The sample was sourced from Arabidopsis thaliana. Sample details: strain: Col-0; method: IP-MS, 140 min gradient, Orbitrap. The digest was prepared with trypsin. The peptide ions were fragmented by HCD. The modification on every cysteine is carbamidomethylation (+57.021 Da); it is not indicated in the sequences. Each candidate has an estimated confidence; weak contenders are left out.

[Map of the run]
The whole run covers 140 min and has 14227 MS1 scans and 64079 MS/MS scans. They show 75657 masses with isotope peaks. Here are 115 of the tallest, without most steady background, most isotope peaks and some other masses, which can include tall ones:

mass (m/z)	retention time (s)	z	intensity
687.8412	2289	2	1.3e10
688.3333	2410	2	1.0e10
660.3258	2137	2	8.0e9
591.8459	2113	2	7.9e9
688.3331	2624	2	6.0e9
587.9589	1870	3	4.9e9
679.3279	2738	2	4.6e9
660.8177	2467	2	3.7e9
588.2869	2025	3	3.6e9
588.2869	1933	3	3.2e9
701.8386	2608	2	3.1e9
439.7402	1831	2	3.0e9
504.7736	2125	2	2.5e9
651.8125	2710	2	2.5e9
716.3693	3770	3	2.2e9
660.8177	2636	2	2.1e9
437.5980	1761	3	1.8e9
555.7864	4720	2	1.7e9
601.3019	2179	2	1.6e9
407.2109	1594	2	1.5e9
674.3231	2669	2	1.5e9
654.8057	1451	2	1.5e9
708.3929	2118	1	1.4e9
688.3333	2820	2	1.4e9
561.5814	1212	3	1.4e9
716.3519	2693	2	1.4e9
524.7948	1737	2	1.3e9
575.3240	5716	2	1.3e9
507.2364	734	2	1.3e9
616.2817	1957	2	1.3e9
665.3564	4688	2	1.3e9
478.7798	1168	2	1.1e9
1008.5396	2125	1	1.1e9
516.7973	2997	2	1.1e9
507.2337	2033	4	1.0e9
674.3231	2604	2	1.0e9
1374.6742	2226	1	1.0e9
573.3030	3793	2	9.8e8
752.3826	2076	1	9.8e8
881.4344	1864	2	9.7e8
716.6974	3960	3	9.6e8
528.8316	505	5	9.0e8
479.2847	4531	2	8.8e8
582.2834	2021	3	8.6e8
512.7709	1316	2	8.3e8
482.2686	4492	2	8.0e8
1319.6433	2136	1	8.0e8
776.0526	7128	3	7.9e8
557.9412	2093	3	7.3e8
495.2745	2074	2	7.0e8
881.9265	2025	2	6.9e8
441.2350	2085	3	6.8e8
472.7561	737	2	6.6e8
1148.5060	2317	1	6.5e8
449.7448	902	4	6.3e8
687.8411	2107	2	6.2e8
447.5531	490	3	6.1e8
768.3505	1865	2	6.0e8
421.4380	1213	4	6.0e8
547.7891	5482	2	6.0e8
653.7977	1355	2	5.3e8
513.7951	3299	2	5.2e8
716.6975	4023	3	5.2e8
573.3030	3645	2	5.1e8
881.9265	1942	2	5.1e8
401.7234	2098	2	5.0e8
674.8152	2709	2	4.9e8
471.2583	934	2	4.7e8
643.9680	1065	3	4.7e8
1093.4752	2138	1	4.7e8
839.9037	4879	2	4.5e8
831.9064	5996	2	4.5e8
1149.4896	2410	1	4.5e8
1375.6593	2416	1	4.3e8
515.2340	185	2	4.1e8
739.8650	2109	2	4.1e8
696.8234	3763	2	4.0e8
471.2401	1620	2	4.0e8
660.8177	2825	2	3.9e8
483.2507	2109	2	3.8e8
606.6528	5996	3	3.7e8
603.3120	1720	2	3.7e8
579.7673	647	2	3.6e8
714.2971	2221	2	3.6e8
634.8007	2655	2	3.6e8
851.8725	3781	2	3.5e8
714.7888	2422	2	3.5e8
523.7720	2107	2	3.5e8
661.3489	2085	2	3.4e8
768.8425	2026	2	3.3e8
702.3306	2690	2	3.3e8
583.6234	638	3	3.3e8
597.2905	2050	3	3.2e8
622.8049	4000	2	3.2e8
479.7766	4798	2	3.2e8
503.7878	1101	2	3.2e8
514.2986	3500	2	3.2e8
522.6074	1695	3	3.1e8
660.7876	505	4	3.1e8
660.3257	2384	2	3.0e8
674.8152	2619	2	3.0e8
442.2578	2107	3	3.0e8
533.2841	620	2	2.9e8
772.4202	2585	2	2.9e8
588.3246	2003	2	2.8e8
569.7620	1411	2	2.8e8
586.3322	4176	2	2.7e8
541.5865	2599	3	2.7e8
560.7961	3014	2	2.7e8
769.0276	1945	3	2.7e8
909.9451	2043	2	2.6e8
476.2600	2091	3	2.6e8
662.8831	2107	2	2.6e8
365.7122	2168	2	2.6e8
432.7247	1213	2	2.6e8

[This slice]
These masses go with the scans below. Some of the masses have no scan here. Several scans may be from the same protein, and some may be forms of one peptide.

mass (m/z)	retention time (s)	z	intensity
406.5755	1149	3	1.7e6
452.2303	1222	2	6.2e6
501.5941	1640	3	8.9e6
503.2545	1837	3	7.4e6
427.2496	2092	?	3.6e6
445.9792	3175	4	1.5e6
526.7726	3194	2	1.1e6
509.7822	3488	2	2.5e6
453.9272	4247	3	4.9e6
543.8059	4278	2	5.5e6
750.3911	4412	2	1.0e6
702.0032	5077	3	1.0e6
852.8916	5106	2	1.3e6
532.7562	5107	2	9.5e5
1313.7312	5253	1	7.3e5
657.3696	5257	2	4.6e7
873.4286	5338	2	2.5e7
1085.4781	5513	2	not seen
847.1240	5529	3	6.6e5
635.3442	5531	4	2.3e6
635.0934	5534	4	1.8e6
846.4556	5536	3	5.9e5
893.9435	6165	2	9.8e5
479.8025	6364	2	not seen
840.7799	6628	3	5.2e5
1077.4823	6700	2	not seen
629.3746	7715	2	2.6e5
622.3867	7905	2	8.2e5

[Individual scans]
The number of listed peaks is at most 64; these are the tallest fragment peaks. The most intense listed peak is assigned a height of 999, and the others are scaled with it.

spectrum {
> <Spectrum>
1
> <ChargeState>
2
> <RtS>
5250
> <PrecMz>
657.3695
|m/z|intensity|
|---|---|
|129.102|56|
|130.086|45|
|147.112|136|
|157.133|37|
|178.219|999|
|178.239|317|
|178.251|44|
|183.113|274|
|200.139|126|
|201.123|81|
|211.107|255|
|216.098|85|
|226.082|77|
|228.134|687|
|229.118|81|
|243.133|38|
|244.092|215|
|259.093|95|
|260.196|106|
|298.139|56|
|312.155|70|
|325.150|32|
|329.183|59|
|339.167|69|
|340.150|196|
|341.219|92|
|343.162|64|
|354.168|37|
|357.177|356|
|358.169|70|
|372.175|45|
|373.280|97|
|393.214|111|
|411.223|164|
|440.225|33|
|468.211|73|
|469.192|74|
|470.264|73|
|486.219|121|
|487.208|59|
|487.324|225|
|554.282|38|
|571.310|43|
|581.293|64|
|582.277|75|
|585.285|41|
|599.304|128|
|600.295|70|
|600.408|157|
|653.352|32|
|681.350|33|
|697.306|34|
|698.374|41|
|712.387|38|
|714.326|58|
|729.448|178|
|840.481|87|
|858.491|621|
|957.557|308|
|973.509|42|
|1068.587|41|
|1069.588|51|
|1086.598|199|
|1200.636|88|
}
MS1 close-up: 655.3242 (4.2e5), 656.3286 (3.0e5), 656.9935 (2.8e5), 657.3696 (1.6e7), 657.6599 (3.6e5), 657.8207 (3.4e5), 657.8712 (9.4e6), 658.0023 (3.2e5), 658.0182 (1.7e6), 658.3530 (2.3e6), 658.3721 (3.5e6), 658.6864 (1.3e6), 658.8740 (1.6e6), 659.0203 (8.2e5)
Ions assigned: 147.112 is y1 +K; 260.196 is y2 +L; 373.280 is y3 +L; 487.324 is y4 +N; 600.408 is y5 +I; 729.448 is y6 +E; 858.491 is y7 +E; 957.557 is y8 +V; 1086.598 is y9 +E; 1200.636 is y10 +N; 228.134 is b2 +LN; 357.177 is b3 +E; 585.285 is b5 +VE; 714.326 is b6 +E; 129.102 is y1-H2O; 130.086 is y1-NH3; 840.481 is y7-H2O; 1068.587 is y9-H2O; 211.107 is b2-NH3; 339.167 is b3-H2O; 340.150 is b3-NH3; 697.306 is b6-NH3; 200.139 is a2; 329.183 is a3; 201.123 is int. EV-CO; 216.098 is int. NE-CO; 226.082 is int. NE-H2O; 229.118 is int. EV; 243.133 is int. EI; 244.092 is int. NE; 259.093 is int. EE; 325.150 is int. NEV-H2O; 341.219 is int. INL; 343.162 is int. NEV; 354.168 is int. EEI-H2O; 372.175 is int. EEI; 486.219 is int. EEIN; 1069.588 is y9-H2O isotope
Peptide candidates: {"LNEVEEINLLK": "very high, 99%"}
Protein: DEAD-box ATP-dependent RNA helicase 32 (RH32, Q9FFT9)

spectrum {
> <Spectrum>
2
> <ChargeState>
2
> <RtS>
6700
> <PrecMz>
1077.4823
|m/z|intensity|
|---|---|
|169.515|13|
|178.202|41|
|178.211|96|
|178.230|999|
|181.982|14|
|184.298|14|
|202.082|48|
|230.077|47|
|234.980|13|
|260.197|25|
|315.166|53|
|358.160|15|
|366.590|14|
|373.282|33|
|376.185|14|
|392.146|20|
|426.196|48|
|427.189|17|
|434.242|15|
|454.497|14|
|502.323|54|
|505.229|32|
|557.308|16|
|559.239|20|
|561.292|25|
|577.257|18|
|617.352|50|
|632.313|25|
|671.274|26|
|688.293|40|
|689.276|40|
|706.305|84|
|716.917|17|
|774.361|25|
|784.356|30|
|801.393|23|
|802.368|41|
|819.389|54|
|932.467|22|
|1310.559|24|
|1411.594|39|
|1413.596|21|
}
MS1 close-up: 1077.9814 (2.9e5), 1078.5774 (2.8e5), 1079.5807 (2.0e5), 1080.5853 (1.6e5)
Ions assigned: 260.197 is y2 +IK; 561.292 is y5 +GDE; 632.313 is y6 +A; 1310.559 is y12; 1411.594 is y13 +T; 706.305 is y13^2+; 230.077 is b2 +DN; 426.196 is b4-H2O; 427.189 is b4-NH3; 202.082 is a2; 315.166 is a3
Peptide candidates: {"DNLTLWTSDMTDEAGDEIK": "high, 90%"}
Protein: 14-3-3-like protein GF14 psi (GRF3, P42644)

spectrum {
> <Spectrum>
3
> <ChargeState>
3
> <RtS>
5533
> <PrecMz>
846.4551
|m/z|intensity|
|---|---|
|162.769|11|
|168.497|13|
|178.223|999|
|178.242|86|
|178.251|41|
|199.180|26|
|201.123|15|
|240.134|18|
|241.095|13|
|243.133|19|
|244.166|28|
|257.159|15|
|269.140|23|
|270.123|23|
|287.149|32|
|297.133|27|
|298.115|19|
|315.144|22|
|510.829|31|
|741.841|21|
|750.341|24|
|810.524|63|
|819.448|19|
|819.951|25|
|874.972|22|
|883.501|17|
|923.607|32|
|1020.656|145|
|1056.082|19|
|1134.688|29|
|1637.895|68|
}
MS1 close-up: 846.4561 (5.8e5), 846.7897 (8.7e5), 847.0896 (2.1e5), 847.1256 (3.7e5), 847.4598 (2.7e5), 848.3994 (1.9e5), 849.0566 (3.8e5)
Ions assigned: 244.166 is y2 +PK; 810.524 is y7; 923.607 is y8 +L; 1020.656 is y9 +P; 510.829 is y9^2+; 1134.688 is y10 +N; 1637.895 is y15; 819.448 is y15^2+; 883.501 is y16^2+ +K; 315.144 is b2 +QW; 874.972 is y16-NH3^2+; 297.133 is b2-H2O; 298.115 is b2-NH3; 750.341 is b13-H2O^2+; 287.149 is a2; 819.951 is y15^2+ isotope
Peptide candidates: {"QWIESQKPDSGFNPLSLRPLPK": "high, 90%"}
Protein: DEAD-box ATP-dependent RNA helicase 32 (RH32, Q9FFT9)

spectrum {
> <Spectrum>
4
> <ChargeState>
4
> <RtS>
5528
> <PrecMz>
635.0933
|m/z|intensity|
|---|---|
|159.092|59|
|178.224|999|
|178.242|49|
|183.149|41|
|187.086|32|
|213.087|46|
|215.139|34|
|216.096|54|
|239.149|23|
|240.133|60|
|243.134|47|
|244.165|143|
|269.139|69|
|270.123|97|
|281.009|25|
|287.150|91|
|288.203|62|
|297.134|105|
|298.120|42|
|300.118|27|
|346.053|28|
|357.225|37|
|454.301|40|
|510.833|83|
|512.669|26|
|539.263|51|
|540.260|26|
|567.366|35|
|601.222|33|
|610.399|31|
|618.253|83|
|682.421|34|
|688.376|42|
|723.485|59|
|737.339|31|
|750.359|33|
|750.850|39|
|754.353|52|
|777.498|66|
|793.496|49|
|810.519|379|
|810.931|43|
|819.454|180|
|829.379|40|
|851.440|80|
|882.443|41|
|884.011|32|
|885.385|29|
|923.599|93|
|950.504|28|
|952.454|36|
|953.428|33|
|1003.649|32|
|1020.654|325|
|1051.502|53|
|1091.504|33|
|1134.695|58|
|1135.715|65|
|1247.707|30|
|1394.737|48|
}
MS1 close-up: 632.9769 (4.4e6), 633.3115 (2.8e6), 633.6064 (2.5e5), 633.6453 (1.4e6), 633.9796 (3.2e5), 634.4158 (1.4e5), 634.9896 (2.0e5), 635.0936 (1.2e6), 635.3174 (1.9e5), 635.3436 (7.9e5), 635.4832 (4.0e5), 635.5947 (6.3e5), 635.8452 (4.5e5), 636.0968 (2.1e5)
Same neutral mass as scan 3, in a different charge state and at about the same time. Recurring here: that scan's y2, y7, y8, y9, y9^2+, y10 and y15^2+.
Ions assigned: 244.165 is y2 +PK; 454.301 is y4 +PL; 610.399 is y5 +R; 723.485 is y6 +L; 810.519 is y7 +S; 923.599 is y8 +L; 1020.654 is y9 +P; 510.833 is y9^2+; 1134.695 is y10 +N; 819.454 is y15^2+; 793.496 is y7-NH3; 810.931 is y15-NH3^2+; 297.134 is b2-H2O; 298.120 is b2-NH3; 539.263 is b4-H2O; 754.353 is b6-H2O; 882.443 is b7-H2O; 287.150 is a2; 213.087 is int. PD; 215.139 is int. IE-CO; 216.096 is int. SQ; 243.134 is int. IE; 300.118 is int. PDS; 357.225 is int. SLR; 618.253 is int. PDSGFN; 159.092 is Imm-W
Peptide candidates: {"QWIESQKPDSGFNPLSLRPLPK": "high, 90%"}
Protein: DEAD-box ATP-dependent RNA helicase 32 (RH32, Q9FFT9)

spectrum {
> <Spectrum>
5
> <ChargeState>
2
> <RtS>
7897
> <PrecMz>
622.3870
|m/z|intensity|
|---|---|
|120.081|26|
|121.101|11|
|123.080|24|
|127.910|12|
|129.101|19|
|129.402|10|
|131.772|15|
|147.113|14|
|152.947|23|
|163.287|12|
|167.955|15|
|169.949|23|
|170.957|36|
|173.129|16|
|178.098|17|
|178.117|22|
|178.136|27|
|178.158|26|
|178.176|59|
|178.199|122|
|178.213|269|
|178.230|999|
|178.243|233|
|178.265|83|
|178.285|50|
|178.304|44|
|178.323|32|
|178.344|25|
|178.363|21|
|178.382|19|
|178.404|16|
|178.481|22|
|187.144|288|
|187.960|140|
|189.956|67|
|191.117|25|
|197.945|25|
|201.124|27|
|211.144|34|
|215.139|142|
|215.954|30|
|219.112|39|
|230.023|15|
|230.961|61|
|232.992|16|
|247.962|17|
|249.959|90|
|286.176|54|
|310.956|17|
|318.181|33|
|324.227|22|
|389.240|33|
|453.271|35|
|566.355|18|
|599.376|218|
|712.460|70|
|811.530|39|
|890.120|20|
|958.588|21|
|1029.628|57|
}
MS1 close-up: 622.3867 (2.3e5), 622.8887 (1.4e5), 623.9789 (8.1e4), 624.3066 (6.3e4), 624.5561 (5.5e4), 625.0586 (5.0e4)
Ions assigned: 147.113 is y1 +K; 389.240 is y3 +LE; 599.376 is y5 +PI; 712.460 is y6 +I; 811.530 is y7 +V; 958.588 is y8 +F; 1029.628 is y9 +A; 215.139 is b2 +TL; 286.176 is b3 +A; 129.101 is y1-H2O; 187.144 is a2; 318.181 is int. AFV; 324.227 is int. IPI; 453.271 is int. PILE; 120.081 is Imm-F
Peptide candidates: {"TLAFVIPILEK": "very high, 99%"}
Protein: DEAD-box ATP-dependent RNA helicase 32 (RH32, Q9FFT9)

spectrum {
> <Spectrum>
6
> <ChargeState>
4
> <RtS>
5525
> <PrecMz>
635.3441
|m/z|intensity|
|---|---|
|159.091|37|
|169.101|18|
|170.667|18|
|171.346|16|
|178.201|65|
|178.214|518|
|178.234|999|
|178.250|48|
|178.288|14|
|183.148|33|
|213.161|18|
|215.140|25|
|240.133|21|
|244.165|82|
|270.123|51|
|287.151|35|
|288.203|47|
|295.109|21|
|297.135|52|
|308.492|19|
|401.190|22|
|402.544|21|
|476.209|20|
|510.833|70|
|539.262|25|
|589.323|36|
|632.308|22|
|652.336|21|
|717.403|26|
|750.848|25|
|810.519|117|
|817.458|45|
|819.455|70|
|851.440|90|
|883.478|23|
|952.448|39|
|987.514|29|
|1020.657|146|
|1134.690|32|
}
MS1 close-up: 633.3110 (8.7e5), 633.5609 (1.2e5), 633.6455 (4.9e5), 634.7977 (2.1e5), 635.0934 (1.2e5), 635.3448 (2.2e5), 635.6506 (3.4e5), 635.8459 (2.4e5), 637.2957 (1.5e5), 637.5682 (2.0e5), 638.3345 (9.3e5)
Ions assigned: 244.165 is y2 +PK; 810.519 is y7; 1020.657 is y9 +PL; 510.833 is y9^2+; 1134.690 is y10 +N; 819.455 is y15^2+; 297.135 is b2-H2O; 539.262 is b4-H2O; 750.848 is b13-NH3^2+; 287.151 is a2; 159.091 is Imm-W
Peptide candidates: {"QWIESQKPDSGFNPLSLRPLPK via the M+1 peak": "low, 60%"}
Protein: DEAD-box ATP-dependent RNA helicase 32 (RH32, Q9FFT9), if the peptide is right

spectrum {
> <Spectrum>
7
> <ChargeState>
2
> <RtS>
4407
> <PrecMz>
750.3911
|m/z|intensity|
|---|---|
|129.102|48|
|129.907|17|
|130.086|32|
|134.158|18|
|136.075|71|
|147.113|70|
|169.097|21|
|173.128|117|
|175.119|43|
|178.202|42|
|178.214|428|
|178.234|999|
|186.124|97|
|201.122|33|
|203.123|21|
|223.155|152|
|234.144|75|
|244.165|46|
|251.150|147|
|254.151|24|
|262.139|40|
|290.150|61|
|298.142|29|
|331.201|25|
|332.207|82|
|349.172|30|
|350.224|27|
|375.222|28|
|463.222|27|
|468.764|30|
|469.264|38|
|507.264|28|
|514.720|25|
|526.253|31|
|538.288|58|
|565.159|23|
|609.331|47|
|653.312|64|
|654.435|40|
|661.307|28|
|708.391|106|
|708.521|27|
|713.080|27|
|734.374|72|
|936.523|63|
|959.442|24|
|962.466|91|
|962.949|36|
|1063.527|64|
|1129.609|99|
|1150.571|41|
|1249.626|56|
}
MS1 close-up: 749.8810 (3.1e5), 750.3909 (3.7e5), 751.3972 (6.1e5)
Ions assigned: 147.113 is y1 +K; 262.139 is y2 +D; 375.222 is y3 +L; 538.288 is y4 +Y; 653.312 is y5 +D; 1063.527 is y9; 1150.571 is y10 +S; 1249.626 is y11 +V; 251.150 is b2 +HL; 350.224 is b3 +V; 734.374 is b7; 129.102 is y1-H2O; 130.086 is y1-NH3; 332.207 is b3-H2O; 223.155 is a2; 298.142 is int. PEA; 463.222 is int. AIDY; 526.253 is int. PEAID; 136.075 is Imm-Y
Peptide candidates: {"HLVSPEAIDYLDK": "very high, 99%"}
Protein: Casein kinase II subunit alpha-2 (CKA2, Q08466)

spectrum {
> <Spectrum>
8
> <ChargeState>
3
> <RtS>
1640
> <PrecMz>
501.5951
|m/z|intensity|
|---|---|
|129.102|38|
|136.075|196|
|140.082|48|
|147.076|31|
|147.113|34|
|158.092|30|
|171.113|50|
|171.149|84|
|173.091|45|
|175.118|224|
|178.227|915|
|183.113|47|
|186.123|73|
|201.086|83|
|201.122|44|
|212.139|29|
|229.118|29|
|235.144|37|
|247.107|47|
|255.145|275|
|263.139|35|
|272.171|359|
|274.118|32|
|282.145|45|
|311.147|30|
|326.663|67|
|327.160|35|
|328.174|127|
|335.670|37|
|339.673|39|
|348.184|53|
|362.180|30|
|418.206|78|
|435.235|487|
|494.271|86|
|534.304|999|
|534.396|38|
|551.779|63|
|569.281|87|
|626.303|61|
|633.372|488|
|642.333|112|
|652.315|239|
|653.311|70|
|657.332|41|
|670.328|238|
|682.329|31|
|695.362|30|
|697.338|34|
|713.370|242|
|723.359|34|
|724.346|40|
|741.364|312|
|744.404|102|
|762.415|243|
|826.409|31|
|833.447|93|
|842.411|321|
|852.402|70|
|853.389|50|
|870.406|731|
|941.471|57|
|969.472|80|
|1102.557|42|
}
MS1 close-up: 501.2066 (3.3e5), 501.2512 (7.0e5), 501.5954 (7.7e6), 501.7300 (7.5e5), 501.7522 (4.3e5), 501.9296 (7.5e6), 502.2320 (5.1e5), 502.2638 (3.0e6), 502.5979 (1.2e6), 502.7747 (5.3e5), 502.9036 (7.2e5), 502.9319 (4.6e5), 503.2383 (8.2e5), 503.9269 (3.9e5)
Ions assigned: 175.118 is y1 +R; 272.171 is y2 +P; 435.235 is y3 +Y; 534.304 is y4 +V; 633.372 is y5 +V; 762.415 is y6 +E; 833.447 is y7 +A; 328.174 is b3 +NGR; 569.281 is b6 +PSG; 670.328 is b7 +T; 335.670 is b7^2+; 741.364 is b8 +A; 870.406 is b9 +E; 969.472 is b10 +V; 158.092 is y1-NH3; 255.145 is y2-NH3; 418.206 is y3-NH3; 744.404 is y6-H2O; 311.147 is b3-NH3; 652.315 is b7-H2O; 326.663 is b7-H2O^2+; 723.359 is b8-H2O; 724.346 is b8-NH3; 362.180 is b8-H2O^2+; 852.402 is b9-H2O; 853.389 is b9-NH3; 642.333 is a7; 713.370 is a8; 842.411 is a9; 173.091 is int. TA; 201.086 is int. AE; 201.122 is int. EV-CO; 229.118 is int. EV; 235.144 is int. VY-CO; 263.139 is int. VY; 136.075 is Imm-Y
Peptide candidates: {"NGRPSGTAEVVYPR": "very high, 99%"}
Protein: THO complex subunit 4D (ALY4, Q6NQ72)

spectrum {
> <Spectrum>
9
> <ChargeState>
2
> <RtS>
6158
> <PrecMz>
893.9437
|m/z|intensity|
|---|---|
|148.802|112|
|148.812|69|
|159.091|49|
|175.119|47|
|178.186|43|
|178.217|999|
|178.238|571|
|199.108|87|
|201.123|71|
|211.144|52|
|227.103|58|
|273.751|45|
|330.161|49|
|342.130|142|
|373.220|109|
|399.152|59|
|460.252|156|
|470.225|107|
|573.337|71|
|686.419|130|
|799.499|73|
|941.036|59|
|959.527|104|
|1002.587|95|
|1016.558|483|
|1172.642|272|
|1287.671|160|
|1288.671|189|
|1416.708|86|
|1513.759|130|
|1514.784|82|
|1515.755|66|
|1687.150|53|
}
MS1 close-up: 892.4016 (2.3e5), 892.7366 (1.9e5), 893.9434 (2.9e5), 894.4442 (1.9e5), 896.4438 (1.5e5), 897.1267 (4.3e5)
Ions assigned: 175.119 is y1 +R; 373.220 is y3 +PT; 460.252 is y4 +S; 573.337 is y5 +I; 686.419 is y6 +I; 799.499 is y7 +I; 959.527 is y8 +C; 1016.558 is y9 +G; 1172.642 is y11 +GV; 1287.671 is y12 +D; 1416.708 is y13 +E; 1513.759 is y14 +P; 342.130 is int. PED; 399.152 is int. PEDG; 159.091 is Imm-W; 1288.671 is y12 isotope
Peptide candidates: {"WSPEDGVGCIIISPTR": "very high, 99%"}
Protein: DEAD-box ATP-dependent RNA helicase 32 (RH32, Q9FFT9)

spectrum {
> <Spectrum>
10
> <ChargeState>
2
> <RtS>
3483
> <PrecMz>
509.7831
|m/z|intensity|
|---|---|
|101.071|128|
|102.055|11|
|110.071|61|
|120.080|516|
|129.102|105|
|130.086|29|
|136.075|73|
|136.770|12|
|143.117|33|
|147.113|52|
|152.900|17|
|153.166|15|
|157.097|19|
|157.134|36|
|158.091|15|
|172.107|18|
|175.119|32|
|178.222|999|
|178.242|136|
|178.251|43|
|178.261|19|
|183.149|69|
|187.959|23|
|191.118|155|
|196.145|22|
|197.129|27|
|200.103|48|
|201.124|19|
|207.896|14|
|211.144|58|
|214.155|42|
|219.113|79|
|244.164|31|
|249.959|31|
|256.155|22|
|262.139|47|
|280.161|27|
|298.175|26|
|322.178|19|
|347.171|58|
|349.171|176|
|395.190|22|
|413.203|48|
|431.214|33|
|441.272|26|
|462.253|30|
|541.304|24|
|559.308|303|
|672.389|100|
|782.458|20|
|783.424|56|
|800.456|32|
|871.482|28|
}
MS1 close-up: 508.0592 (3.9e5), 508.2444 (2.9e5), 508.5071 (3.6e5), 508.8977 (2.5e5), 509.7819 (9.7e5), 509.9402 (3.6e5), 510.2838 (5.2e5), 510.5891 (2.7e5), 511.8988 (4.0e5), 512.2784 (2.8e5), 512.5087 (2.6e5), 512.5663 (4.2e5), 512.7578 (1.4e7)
Ions assigned: 147.113 is y1 +K; 262.139 is y2 +D; 349.171 is y3 +S; 462.253 is y4 +I; 559.308 is y5 +P; 280.161 is y5^2+; 672.389 is y6 +L; 800.456 is y7 +Q; 871.482 is y8 +A; 219.113 is b2 +FA; 347.171 is b3 +Q; 129.102 is y1-H2O; 130.086 is y1-NH3; 783.424 is y7-NH3; 191.118 is a2; 172.107 is int. AQ-CO; 183.149 is int. LP-CO; 200.103 is int. AQ; 201.124 is int. IS; 211.144 is int. LP; 298.175 is int. PIS; 413.203 is int. PISD; 101.071 is Imm-Q; 120.080 is Imm-F
Peptide candidates: {"FAQLPISDK": "very high, 99%"}
Protein: DEAD-box ATP-dependent RNA helicase 32 (RH32, Q9FFT9)

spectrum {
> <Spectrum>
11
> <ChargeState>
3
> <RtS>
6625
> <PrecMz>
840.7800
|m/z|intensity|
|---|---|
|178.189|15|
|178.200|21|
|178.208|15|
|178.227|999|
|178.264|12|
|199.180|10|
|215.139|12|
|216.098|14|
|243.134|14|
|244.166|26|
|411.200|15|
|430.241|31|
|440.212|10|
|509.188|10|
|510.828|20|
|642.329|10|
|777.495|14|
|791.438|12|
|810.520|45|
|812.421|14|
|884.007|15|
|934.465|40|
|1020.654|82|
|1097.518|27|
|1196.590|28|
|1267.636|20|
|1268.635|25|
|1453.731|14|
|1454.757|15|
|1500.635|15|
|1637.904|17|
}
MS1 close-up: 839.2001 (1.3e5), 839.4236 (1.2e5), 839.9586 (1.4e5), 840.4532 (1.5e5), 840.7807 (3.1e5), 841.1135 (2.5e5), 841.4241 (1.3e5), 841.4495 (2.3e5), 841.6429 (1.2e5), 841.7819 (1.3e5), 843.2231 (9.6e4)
Compared with scan 3, this peptide measures about 17.03 Da lighter. The peaks in common include scan 3's y2, y7, y9, y9^2+ and y15.
Ions assigned: 244.166 is y2 +PK; 810.520 is y7; 1020.654 is y9 +PL; 510.828 is y9^2+; 1637.904 is y15; 411.200 is b3 +[-17.0265]-QWI
Peptide candidates: {"[-17.0265]-QWIESQKPDSGFNPLSLRPLPK": "low, 60%"}
Protein: DEAD-box ATP-dependent RNA helicase 32 (RH32, Q9FFT9), if the peptide is right

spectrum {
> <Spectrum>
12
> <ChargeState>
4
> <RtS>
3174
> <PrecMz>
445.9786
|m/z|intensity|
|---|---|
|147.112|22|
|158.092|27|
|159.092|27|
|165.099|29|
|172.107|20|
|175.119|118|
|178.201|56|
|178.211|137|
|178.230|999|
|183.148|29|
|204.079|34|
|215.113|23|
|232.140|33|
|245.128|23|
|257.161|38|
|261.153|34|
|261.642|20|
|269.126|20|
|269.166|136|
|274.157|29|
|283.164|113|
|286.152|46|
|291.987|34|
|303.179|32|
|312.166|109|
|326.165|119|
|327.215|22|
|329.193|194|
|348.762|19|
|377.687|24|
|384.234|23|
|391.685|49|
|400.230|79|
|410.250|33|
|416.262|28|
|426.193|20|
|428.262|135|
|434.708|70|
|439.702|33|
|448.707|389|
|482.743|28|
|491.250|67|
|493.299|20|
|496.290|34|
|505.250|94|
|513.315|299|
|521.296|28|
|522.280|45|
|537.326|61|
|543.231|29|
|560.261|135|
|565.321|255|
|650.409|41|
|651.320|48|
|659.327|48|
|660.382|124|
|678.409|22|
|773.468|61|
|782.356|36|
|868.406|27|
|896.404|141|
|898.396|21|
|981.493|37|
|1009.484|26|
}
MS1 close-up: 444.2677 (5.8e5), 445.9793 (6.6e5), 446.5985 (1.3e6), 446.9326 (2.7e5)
Ions assigned: 175.119 is y1 +R; 232.140 is y2 +G; 329.193 is y3 +P; 165.099 is y3^2+; 400.230 is y4 +A; 560.261 is y5 +C; 659.327 is y6 +V; 286.152 is b2 +ER; 522.280 is b4 +VH; 261.642 is b4^2+; 651.320 is b5 +E; 326.165 is b5^2+; 782.356 is b6 +M; 391.685 is b6^2+; 896.404 is b7 +N; 448.707 is b7^2+; 1009.484 is b8 +I; 505.250 is b8^2+; 158.092 is y1-NH3; 215.113 is y2-NH3; 312.166 is y3-NH3; 543.231 is y5-NH3; 269.126 is b2-NH3; 439.702 is b7-H2O^2+; 868.406 is a7; 981.493 is a8
Peptide candidates: {"ERVHEMNILVCAPGR": "very high, 99%"}
Protein: DEAD-box ATP-dependent RNA helicase 32 (RH32, Q9FFT9)
Likely interfering peptide: RGITHLFPIQR (3+, m/z 446.60): 303.179 is y2; 327.215 is b3; 416.262 is y3; 428.262 is b4; 513.315 is y4; 565.321 is b5; 660.382 is y5; 678.409 is b6; 773.468 is y6

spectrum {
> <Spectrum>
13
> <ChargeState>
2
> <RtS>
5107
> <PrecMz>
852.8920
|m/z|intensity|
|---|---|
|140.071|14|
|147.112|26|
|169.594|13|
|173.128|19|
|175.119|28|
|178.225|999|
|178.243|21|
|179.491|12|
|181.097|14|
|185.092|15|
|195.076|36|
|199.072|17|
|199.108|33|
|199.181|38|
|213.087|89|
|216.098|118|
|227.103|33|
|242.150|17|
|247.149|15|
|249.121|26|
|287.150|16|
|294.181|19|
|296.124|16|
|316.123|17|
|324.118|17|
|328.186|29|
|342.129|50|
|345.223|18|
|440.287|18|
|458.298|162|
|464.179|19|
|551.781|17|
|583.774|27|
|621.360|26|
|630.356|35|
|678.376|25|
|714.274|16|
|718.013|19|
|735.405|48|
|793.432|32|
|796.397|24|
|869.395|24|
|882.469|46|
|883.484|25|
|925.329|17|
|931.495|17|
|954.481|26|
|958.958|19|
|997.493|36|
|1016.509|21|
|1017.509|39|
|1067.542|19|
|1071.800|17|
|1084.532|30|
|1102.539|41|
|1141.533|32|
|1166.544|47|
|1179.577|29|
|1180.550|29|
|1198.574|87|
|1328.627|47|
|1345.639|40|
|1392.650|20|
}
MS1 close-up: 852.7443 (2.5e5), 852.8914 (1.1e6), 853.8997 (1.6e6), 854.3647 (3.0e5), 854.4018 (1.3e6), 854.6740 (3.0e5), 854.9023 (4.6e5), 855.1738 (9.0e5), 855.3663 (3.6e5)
Ions assigned: 147.112 is y1 +K; 458.298 is y4 +PTL; 621.360 is y5 +Y; 678.376 is y6 +G; 735.405 is y7 +G; 882.469 is y8 +F; 997.493 is y9 +D; 1084.532 is y10 +S; 1141.533 is y11 +G; 1198.574 is y12 +G; 1345.639 is y13 +F; 440.287 is y4-H2O; 1180.550 is y12-H2O; 1328.627 is y13-NH3; 213.087 is b2-H2O; 342.129 is b3-H2O
Peptide candidates: {"ETEFGGSDFGGYPTLK": "very high, 99%"}
Protein: Probable hexosyltransferase MUCI70 (MUCI70, Q9FZ97)

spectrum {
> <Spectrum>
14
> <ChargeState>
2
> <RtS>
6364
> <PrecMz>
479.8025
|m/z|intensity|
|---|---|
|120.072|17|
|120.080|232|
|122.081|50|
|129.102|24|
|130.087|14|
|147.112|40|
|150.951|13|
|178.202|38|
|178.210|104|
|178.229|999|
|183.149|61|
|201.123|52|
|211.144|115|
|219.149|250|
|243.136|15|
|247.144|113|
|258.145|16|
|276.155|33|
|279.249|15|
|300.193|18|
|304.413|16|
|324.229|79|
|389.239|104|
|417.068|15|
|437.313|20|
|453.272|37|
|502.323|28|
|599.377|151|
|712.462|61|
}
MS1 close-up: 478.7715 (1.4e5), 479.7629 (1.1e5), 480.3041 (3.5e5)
Relative to scan 5, the neutral mass is about 285.17 Da lighter. The peaks in common include scan 5's y1, y3, y5 and y6.
Ions assigned: 147.112 is y1 +K; 276.155 is y2 +E; 389.239 is y3 +L; 502.323 is y4 +I; 599.377 is y5 +P; 300.193 is y5^2+; 712.462 is y6 +I; 247.144 is b2 +FV; 129.102 is y1-H2O; 130.087 is y1-NH3; 258.145 is y2-H2O; 219.149 is a2; 324.229 is int. IPI; 437.313 is int. IPIL; 453.272 is int. PILE; 120.080 is Imm-F
Peptide candidates: {"FVIPILEK": "very high, 99%"}
Protein: DEAD-box ATP-dependent RNA helicase 32 (RH32, Q9FFT9)

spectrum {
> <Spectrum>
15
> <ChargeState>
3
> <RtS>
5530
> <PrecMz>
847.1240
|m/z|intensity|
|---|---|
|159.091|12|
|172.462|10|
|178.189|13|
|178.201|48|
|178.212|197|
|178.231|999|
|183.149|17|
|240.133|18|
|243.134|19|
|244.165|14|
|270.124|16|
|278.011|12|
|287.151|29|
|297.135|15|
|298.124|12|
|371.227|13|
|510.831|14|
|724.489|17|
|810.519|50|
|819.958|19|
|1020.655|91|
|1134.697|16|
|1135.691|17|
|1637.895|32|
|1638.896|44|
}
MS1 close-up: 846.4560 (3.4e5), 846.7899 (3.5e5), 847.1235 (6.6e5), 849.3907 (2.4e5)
Ions assigned: 244.165 is y2 +PK; 810.519 is y7; 1020.655 is y9 +PL; 510.831 is y9^2+; 1134.697 is y10 +N; 1637.895 is y15; 297.135 is b2-H2O; 287.151 is a2; 159.091 is Imm-W; 1135.691 is y10 isotope; 1638.896 is y15 isotope
Peptide candidates: {"QWIESQKPDSGFNPLSLRPLPK via the M+2 peak": "low, 60%"}
Protein: DEAD-box ATP-dependent RNA helicase 32 (RH32, Q9FFT9), if the peptide is right

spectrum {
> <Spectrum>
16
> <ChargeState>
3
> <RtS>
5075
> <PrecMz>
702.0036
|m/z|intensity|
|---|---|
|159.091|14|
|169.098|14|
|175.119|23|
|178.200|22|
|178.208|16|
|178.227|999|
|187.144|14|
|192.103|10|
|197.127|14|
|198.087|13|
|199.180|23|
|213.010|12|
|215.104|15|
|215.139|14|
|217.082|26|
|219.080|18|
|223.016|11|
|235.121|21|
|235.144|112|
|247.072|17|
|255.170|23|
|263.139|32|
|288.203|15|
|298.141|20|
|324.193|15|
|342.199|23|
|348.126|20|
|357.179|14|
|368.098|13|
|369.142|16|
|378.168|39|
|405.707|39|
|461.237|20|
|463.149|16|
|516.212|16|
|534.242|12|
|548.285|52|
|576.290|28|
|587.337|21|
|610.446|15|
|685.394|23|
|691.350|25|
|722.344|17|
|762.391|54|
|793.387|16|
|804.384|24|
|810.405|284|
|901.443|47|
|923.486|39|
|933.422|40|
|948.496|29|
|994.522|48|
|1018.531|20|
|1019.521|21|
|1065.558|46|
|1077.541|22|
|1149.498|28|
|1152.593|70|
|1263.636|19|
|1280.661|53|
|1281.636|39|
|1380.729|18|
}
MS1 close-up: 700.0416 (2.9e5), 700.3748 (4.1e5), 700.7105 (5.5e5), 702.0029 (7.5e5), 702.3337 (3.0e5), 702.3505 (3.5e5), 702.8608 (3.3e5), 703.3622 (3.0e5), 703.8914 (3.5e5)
Ions assigned: 175.119 is y1 +R; 576.290 is y5; 357.179 is y6^2+ +H; 810.405 is y7 +P; 405.707 is y7^2+; 923.486 is y8 +I; 994.522 is y9 +A; 1065.558 is y10 +A; 1152.593 is y11 +S; 1280.661 is y12 +Q; 263.139 is b2 +YV; 378.168 is b3 +D; 793.387 is y7-NH3; 1263.636 is y12-NH3; 235.144 is a2; 463.149 is int. DMTD
Peptide candidates: {"YVDMTDVQSAAIPHALCGR": "very high, 99%"}
Protein: DEAD-box ATP-dependent RNA helicase 32 (RH32, Q9FFT9)

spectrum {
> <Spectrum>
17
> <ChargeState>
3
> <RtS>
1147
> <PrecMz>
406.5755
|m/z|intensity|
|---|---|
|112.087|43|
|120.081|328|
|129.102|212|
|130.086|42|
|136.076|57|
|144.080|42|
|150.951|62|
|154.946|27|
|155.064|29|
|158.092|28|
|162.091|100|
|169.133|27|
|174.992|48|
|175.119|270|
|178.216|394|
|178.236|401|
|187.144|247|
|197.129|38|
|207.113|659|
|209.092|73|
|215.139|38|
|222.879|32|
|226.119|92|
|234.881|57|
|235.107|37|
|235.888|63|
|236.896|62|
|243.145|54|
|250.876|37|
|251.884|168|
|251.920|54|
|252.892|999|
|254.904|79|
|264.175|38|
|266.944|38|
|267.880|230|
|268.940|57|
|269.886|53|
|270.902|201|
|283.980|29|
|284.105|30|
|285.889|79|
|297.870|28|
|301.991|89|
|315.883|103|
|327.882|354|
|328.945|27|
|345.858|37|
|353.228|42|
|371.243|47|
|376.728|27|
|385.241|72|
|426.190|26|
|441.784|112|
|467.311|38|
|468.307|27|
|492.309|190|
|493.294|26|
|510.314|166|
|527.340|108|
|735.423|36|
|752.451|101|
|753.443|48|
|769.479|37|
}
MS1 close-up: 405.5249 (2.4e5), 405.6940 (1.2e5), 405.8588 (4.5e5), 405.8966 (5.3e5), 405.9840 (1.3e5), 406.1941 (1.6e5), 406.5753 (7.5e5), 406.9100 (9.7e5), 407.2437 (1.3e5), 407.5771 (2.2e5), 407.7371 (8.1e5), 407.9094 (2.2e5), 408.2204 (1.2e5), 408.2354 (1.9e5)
Ions assigned: 175.119 is y1 +R; 527.340 is y4 +PVR; 264.175 is y4^2+; 769.479 is y6 +NK; 385.241 is y6^2+; 441.784 is y7^2+ +I; 492.309 is y8^2+ +T; 235.107 is b2 +SF; 158.092 is y1-NH3; 510.314 is y4-NH3; 752.451 is y6-NH3; 376.728 is y6-NH3^2+; 207.113 is a2; 353.228 is int. PVR; 112.087 is Imm-R-NH3; 120.081 is Imm-F
Peptide candidates: {"SFTINKPVRR": "very high, 99%"}
Protein: THO complex subunit 4D (ALY4, Q6NQ72)

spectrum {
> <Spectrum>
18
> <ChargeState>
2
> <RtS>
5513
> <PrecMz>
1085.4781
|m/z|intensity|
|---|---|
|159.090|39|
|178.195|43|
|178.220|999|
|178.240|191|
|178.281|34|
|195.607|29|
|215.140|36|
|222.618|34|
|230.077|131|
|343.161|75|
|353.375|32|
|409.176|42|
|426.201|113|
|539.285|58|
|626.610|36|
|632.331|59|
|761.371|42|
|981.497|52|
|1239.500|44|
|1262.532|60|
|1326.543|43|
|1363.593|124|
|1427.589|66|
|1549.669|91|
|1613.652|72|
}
Relative to scan 2, this peptide measures about 15.99 Da heavier. The peaks in common include scan 2's b2. Shifted by that mass: scan 2's y12 to 1326.543, y13 to 1427.589.
Ions assigned: 632.331 is y6; 761.371 is y7 +E; 1239.500 is y11; 1326.543 is y12 +S; 1427.589 is y13 +T; 1613.652 is y14 +W; 230.077 is b2 +DN; 343.161 is b3 +L; 1363.593 is y13-CH4SO; 1549.669 is y14-CH4SO; 426.201 is b4-H2O; 539.285 is b5-H2O; 159.090 is Imm-W
Peptide candidates: {"DNLTLWTSDM[+15.9949]TDEAGDEIK": "high, 90%"}
Protein: 14-3-3-like protein GF14 psi (GRF3, P42644)

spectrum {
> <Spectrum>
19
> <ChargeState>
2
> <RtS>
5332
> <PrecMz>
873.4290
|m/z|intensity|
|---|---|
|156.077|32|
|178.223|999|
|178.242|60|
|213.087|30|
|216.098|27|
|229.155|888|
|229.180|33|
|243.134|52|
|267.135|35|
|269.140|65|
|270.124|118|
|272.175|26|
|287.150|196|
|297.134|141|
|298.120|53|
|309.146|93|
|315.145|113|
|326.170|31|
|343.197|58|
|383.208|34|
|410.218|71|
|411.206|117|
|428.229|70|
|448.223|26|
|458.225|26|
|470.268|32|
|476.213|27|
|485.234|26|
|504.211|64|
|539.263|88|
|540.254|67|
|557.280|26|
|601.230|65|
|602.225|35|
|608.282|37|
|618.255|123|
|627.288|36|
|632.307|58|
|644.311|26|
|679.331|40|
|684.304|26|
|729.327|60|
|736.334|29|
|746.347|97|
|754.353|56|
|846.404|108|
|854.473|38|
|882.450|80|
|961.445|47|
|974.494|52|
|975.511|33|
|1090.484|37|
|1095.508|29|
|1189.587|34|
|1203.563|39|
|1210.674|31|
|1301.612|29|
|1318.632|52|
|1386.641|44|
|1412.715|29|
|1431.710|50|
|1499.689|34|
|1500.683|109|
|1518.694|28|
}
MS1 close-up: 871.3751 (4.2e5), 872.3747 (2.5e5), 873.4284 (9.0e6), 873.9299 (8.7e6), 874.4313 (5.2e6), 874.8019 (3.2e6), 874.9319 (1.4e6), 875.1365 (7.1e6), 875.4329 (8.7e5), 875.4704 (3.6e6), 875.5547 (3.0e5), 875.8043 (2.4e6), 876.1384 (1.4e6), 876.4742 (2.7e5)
Relative to scan 3, the neutral mass is about 791.50 Da lighter. Recurring here: that scan's b2. Moved by the same mass: that scan's y9 to 229.155 (y2 here), y10 to 343.197 (y3 here), y15 to 846.404 (y8 here).
Ions assigned: 229.155 is y2 +PL; 343.197 is y3 +N; 846.404 is y8; 974.494 is y9 +K; 1189.587 is y11 +SQ; 1318.632 is y12 +E; 1431.710 is y13 +I; 315.145 is b2 +QW; 428.229 is b3 +I; 326.170 is y3-NH3; 1301.612 is y12-NH3; 297.134 is b2-H2O; 298.120 is b2-NH3; 410.218 is b3-H2O; 411.206 is b3-NH3; 539.263 is b4-H2O; 754.353 is b6-H2O; 882.450 is b7-H2O; 1095.508 is b9-NH3; 1386.641 is b12-NH3; 1499.689 is b13-H2O; 1500.683 is b13-NH3; 287.150 is a2; 213.087 is int. PD; 216.098 is int. SQ; 243.134 is int. IE; 458.225 is int. IESQ; 504.211 is int. PDSGF; 618.255 is int. PDSGFN
Peptide candidates: {"QWIESQKPDSGFNPL": "very high, 99%"}
Protein: DEAD-box ATP-dependent RNA helicase 32 (RH32, Q9FFT9)

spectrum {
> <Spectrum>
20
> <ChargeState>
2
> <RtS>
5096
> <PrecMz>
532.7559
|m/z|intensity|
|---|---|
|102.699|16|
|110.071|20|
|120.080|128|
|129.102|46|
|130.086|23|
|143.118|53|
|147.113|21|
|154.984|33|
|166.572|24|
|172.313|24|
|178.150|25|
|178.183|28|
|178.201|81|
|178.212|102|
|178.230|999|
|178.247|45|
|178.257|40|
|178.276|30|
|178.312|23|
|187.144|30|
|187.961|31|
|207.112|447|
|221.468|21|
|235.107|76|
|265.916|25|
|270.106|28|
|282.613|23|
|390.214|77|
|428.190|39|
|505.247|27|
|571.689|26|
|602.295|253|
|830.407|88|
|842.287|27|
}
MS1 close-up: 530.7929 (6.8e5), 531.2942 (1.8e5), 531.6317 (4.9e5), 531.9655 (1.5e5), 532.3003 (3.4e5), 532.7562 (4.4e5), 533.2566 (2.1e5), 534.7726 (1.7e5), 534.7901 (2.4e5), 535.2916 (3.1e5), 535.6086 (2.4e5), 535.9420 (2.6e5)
Ions assigned: 147.113 is y1 +K; 390.214 is y3 +GW; 505.247 is y4 +D; 602.295 is y5 +P; 830.407 is y7 +LD; 235.107 is b2 +SF; 129.102 is y1-H2O; 130.086 is y1-NH3; 207.112 is a2; 270.106 is int. PDG; 120.080 is Imm-F
Peptide candidates: {"SFLDPDGWK": "very high, 99%"}
Protein: Lactoylglutathione lyase GLX1 (GLX1, O65398)

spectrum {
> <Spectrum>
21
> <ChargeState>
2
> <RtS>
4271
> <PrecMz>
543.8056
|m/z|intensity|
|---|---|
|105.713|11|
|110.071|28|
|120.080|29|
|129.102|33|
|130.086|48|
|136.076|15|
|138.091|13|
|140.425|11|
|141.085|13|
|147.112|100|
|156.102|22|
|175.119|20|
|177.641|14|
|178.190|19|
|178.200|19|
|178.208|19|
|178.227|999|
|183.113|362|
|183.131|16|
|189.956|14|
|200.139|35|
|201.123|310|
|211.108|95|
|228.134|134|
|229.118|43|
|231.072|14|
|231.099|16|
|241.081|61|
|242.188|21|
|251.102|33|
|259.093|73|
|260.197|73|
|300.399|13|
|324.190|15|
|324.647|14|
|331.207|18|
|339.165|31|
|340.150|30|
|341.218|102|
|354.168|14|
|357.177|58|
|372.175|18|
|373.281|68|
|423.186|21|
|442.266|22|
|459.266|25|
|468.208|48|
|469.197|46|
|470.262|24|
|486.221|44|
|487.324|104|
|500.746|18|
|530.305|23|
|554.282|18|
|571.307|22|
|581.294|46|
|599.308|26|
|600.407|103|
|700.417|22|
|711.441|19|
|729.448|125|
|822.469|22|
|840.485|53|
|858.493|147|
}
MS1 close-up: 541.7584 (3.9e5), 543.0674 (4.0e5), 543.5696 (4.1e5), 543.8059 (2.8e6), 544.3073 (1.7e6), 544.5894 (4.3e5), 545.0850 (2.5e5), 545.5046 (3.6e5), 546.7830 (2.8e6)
Against scan 1, the neutral mass is about 227.13 Da lighter. Recurring here: scan 1's y1, y2, y3, y4, y5, y6 and y7.
Ions assigned: 147.112 is y1 +K; 260.197 is y2 +L; 373.281 is y3 +L; 487.324 is y4 +N; 600.407 is y5 +I; 729.448 is y6 +E; 858.493 is y7 +E; 229.118 is b2 +EV; 129.102 is y1-H2O; 130.086 is y1-NH3; 242.188 is y2-H2O; 711.441 is y6-H2O; 840.485 is y7-H2O; 211.108 is b2-H2O; 340.150 is b3-H2O; 469.197 is b4-H2O; 201.123 is a2; 339.165 is int. EIN-H2O; 341.218 is int. INL; 354.168 is int. EEI-H2O; 357.177 is int. EIN; 372.175 is int. EEI; 470.262 is int. EINL; 486.221 is int. EEIN
Peptide candidates: {"EVEEINLLK": "very high, 99%"}
Protein: DEAD-box ATP-dependent RNA helicase 32 (RH32, Q9FFT9)

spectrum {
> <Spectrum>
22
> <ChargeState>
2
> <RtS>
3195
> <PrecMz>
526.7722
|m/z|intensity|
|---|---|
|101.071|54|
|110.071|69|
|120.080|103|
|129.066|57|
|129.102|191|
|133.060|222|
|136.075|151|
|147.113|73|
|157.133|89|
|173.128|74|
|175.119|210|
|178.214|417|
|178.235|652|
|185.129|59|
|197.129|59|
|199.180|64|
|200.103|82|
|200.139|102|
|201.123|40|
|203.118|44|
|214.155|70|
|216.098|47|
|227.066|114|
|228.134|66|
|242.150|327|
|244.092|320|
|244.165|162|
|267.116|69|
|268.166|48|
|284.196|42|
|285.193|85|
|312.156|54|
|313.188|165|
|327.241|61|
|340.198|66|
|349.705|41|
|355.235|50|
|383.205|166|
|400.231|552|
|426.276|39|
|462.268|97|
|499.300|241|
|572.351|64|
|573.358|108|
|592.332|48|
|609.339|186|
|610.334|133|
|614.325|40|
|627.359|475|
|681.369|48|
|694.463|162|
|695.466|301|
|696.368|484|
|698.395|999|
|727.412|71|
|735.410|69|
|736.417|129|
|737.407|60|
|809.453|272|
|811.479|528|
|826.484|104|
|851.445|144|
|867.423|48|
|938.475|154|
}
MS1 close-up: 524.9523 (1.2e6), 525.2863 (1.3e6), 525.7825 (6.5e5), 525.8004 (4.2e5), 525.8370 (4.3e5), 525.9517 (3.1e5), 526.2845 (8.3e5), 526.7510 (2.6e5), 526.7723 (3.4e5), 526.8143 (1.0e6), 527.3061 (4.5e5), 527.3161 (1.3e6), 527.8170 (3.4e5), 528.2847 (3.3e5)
Ions assigned: 175.119 is y1 +R; 462.268 is y4 +STV; 609.339 is y5 +F; 696.368 is y6 +S; 809.453 is y7 +I; 244.092 is b2 +DQ; 227.066 is b2-NH3; 216.098 is a2; 101.071 is Imm-Q; 120.080 is Imm-F
Peptide candidates: {"DQISFSTVR": "high, 90%"}
Protein: Probable hexosyltransferase MUCI70 (MUCI70, Q9FZ97)

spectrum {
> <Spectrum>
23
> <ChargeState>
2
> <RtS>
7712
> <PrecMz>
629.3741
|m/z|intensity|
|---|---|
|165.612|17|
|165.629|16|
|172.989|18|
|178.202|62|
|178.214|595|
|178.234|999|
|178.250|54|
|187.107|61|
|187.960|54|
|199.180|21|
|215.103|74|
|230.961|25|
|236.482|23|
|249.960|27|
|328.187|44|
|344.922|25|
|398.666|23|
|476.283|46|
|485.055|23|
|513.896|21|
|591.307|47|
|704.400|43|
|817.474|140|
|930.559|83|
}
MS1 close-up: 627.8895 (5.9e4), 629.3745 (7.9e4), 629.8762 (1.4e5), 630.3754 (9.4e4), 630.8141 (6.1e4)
Ions assigned: no ion series assigned
Peptide candidates: not identified

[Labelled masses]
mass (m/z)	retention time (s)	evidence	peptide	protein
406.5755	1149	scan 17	SFTINKPVRR	ALY4
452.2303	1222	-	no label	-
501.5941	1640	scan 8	NGRPSGTAEVVYPR	ALY4
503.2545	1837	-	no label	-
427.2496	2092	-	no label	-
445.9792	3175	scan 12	ERVHEMNILVCAPGR	RH32
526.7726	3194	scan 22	DQISFSTVR	MUCI70
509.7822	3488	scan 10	FAQLPISDK	RH32
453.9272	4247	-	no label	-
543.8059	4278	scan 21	EVEEINLLK	RH32
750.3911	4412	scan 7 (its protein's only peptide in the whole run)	HLVSPEAIDYLDK	CKA2 (rests on one peptide)
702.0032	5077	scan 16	YVDMTDVQSAAIPHALCGR	RH32
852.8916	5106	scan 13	ETEFGGSDFGGYPTLK	MUCI70
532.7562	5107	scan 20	SFLDPDGWK	GLX1
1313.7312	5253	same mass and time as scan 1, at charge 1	LNEVEEINLLK	RH32
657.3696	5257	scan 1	LNEVEEINLLK	RH32
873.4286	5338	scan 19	QWIESQKPDSGFNPL	RH32
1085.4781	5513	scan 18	DNLTLWTSDM[+15.9949]TDEAGDEIK	GRF3
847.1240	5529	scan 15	QWIESQKPDSGFNPLSLRPLPK via the M+2 peak (uncertain)	RH32, if the peptide is right
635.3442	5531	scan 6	QWIESQKPDSGFNPLSLRPLPK via the M+1 peak (uncertain)	RH32, if the peptide is right
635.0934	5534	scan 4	QWIESQKPDSGFNPLSLRPLPK	RH32
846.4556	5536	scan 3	QWIESQKPDSGFNPLSLRPLPK	RH32
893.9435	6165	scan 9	WSPEDGVGCIIISPTR	RH32
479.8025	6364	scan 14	FVIPILEK	RH32
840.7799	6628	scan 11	[-17.0265]-QWIESQKPDSGFNPLSLRPLPK (uncertain)	RH32, if the peptide is right
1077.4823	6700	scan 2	DNLTLWTSDMTDEAGDEIK	GRF3
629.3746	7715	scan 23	no label	-
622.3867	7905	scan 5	TLAFVIPILEK	RH32

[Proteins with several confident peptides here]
- Scans 1, 3, 4, 5, 9, 10, 12, 14, 16, 19 and 21: 10 peptides of DEAD-box ATP-dependent RNA helicase 32 (RH32, Q9FFT9). These scans cover residues 16-48, 73-81, 91-109, 122-132, 138-153 and 189-203 of its 739 residues. Scans 6, 11 and 15 may belong here too.
- Scans 8 and 17: 2 peptides of THO complex subunit 4D (ALY4, Q6NQ72). These scans cover residues 57-66 and 129-142 of its 288 residues.
- Scans 13 and 22: 2 peptides of Probable hexosyltransferase MUCI70 (MUCI70, Q9FZ97). These scans cover residues 206-221 and 472-480 of its 581 residues.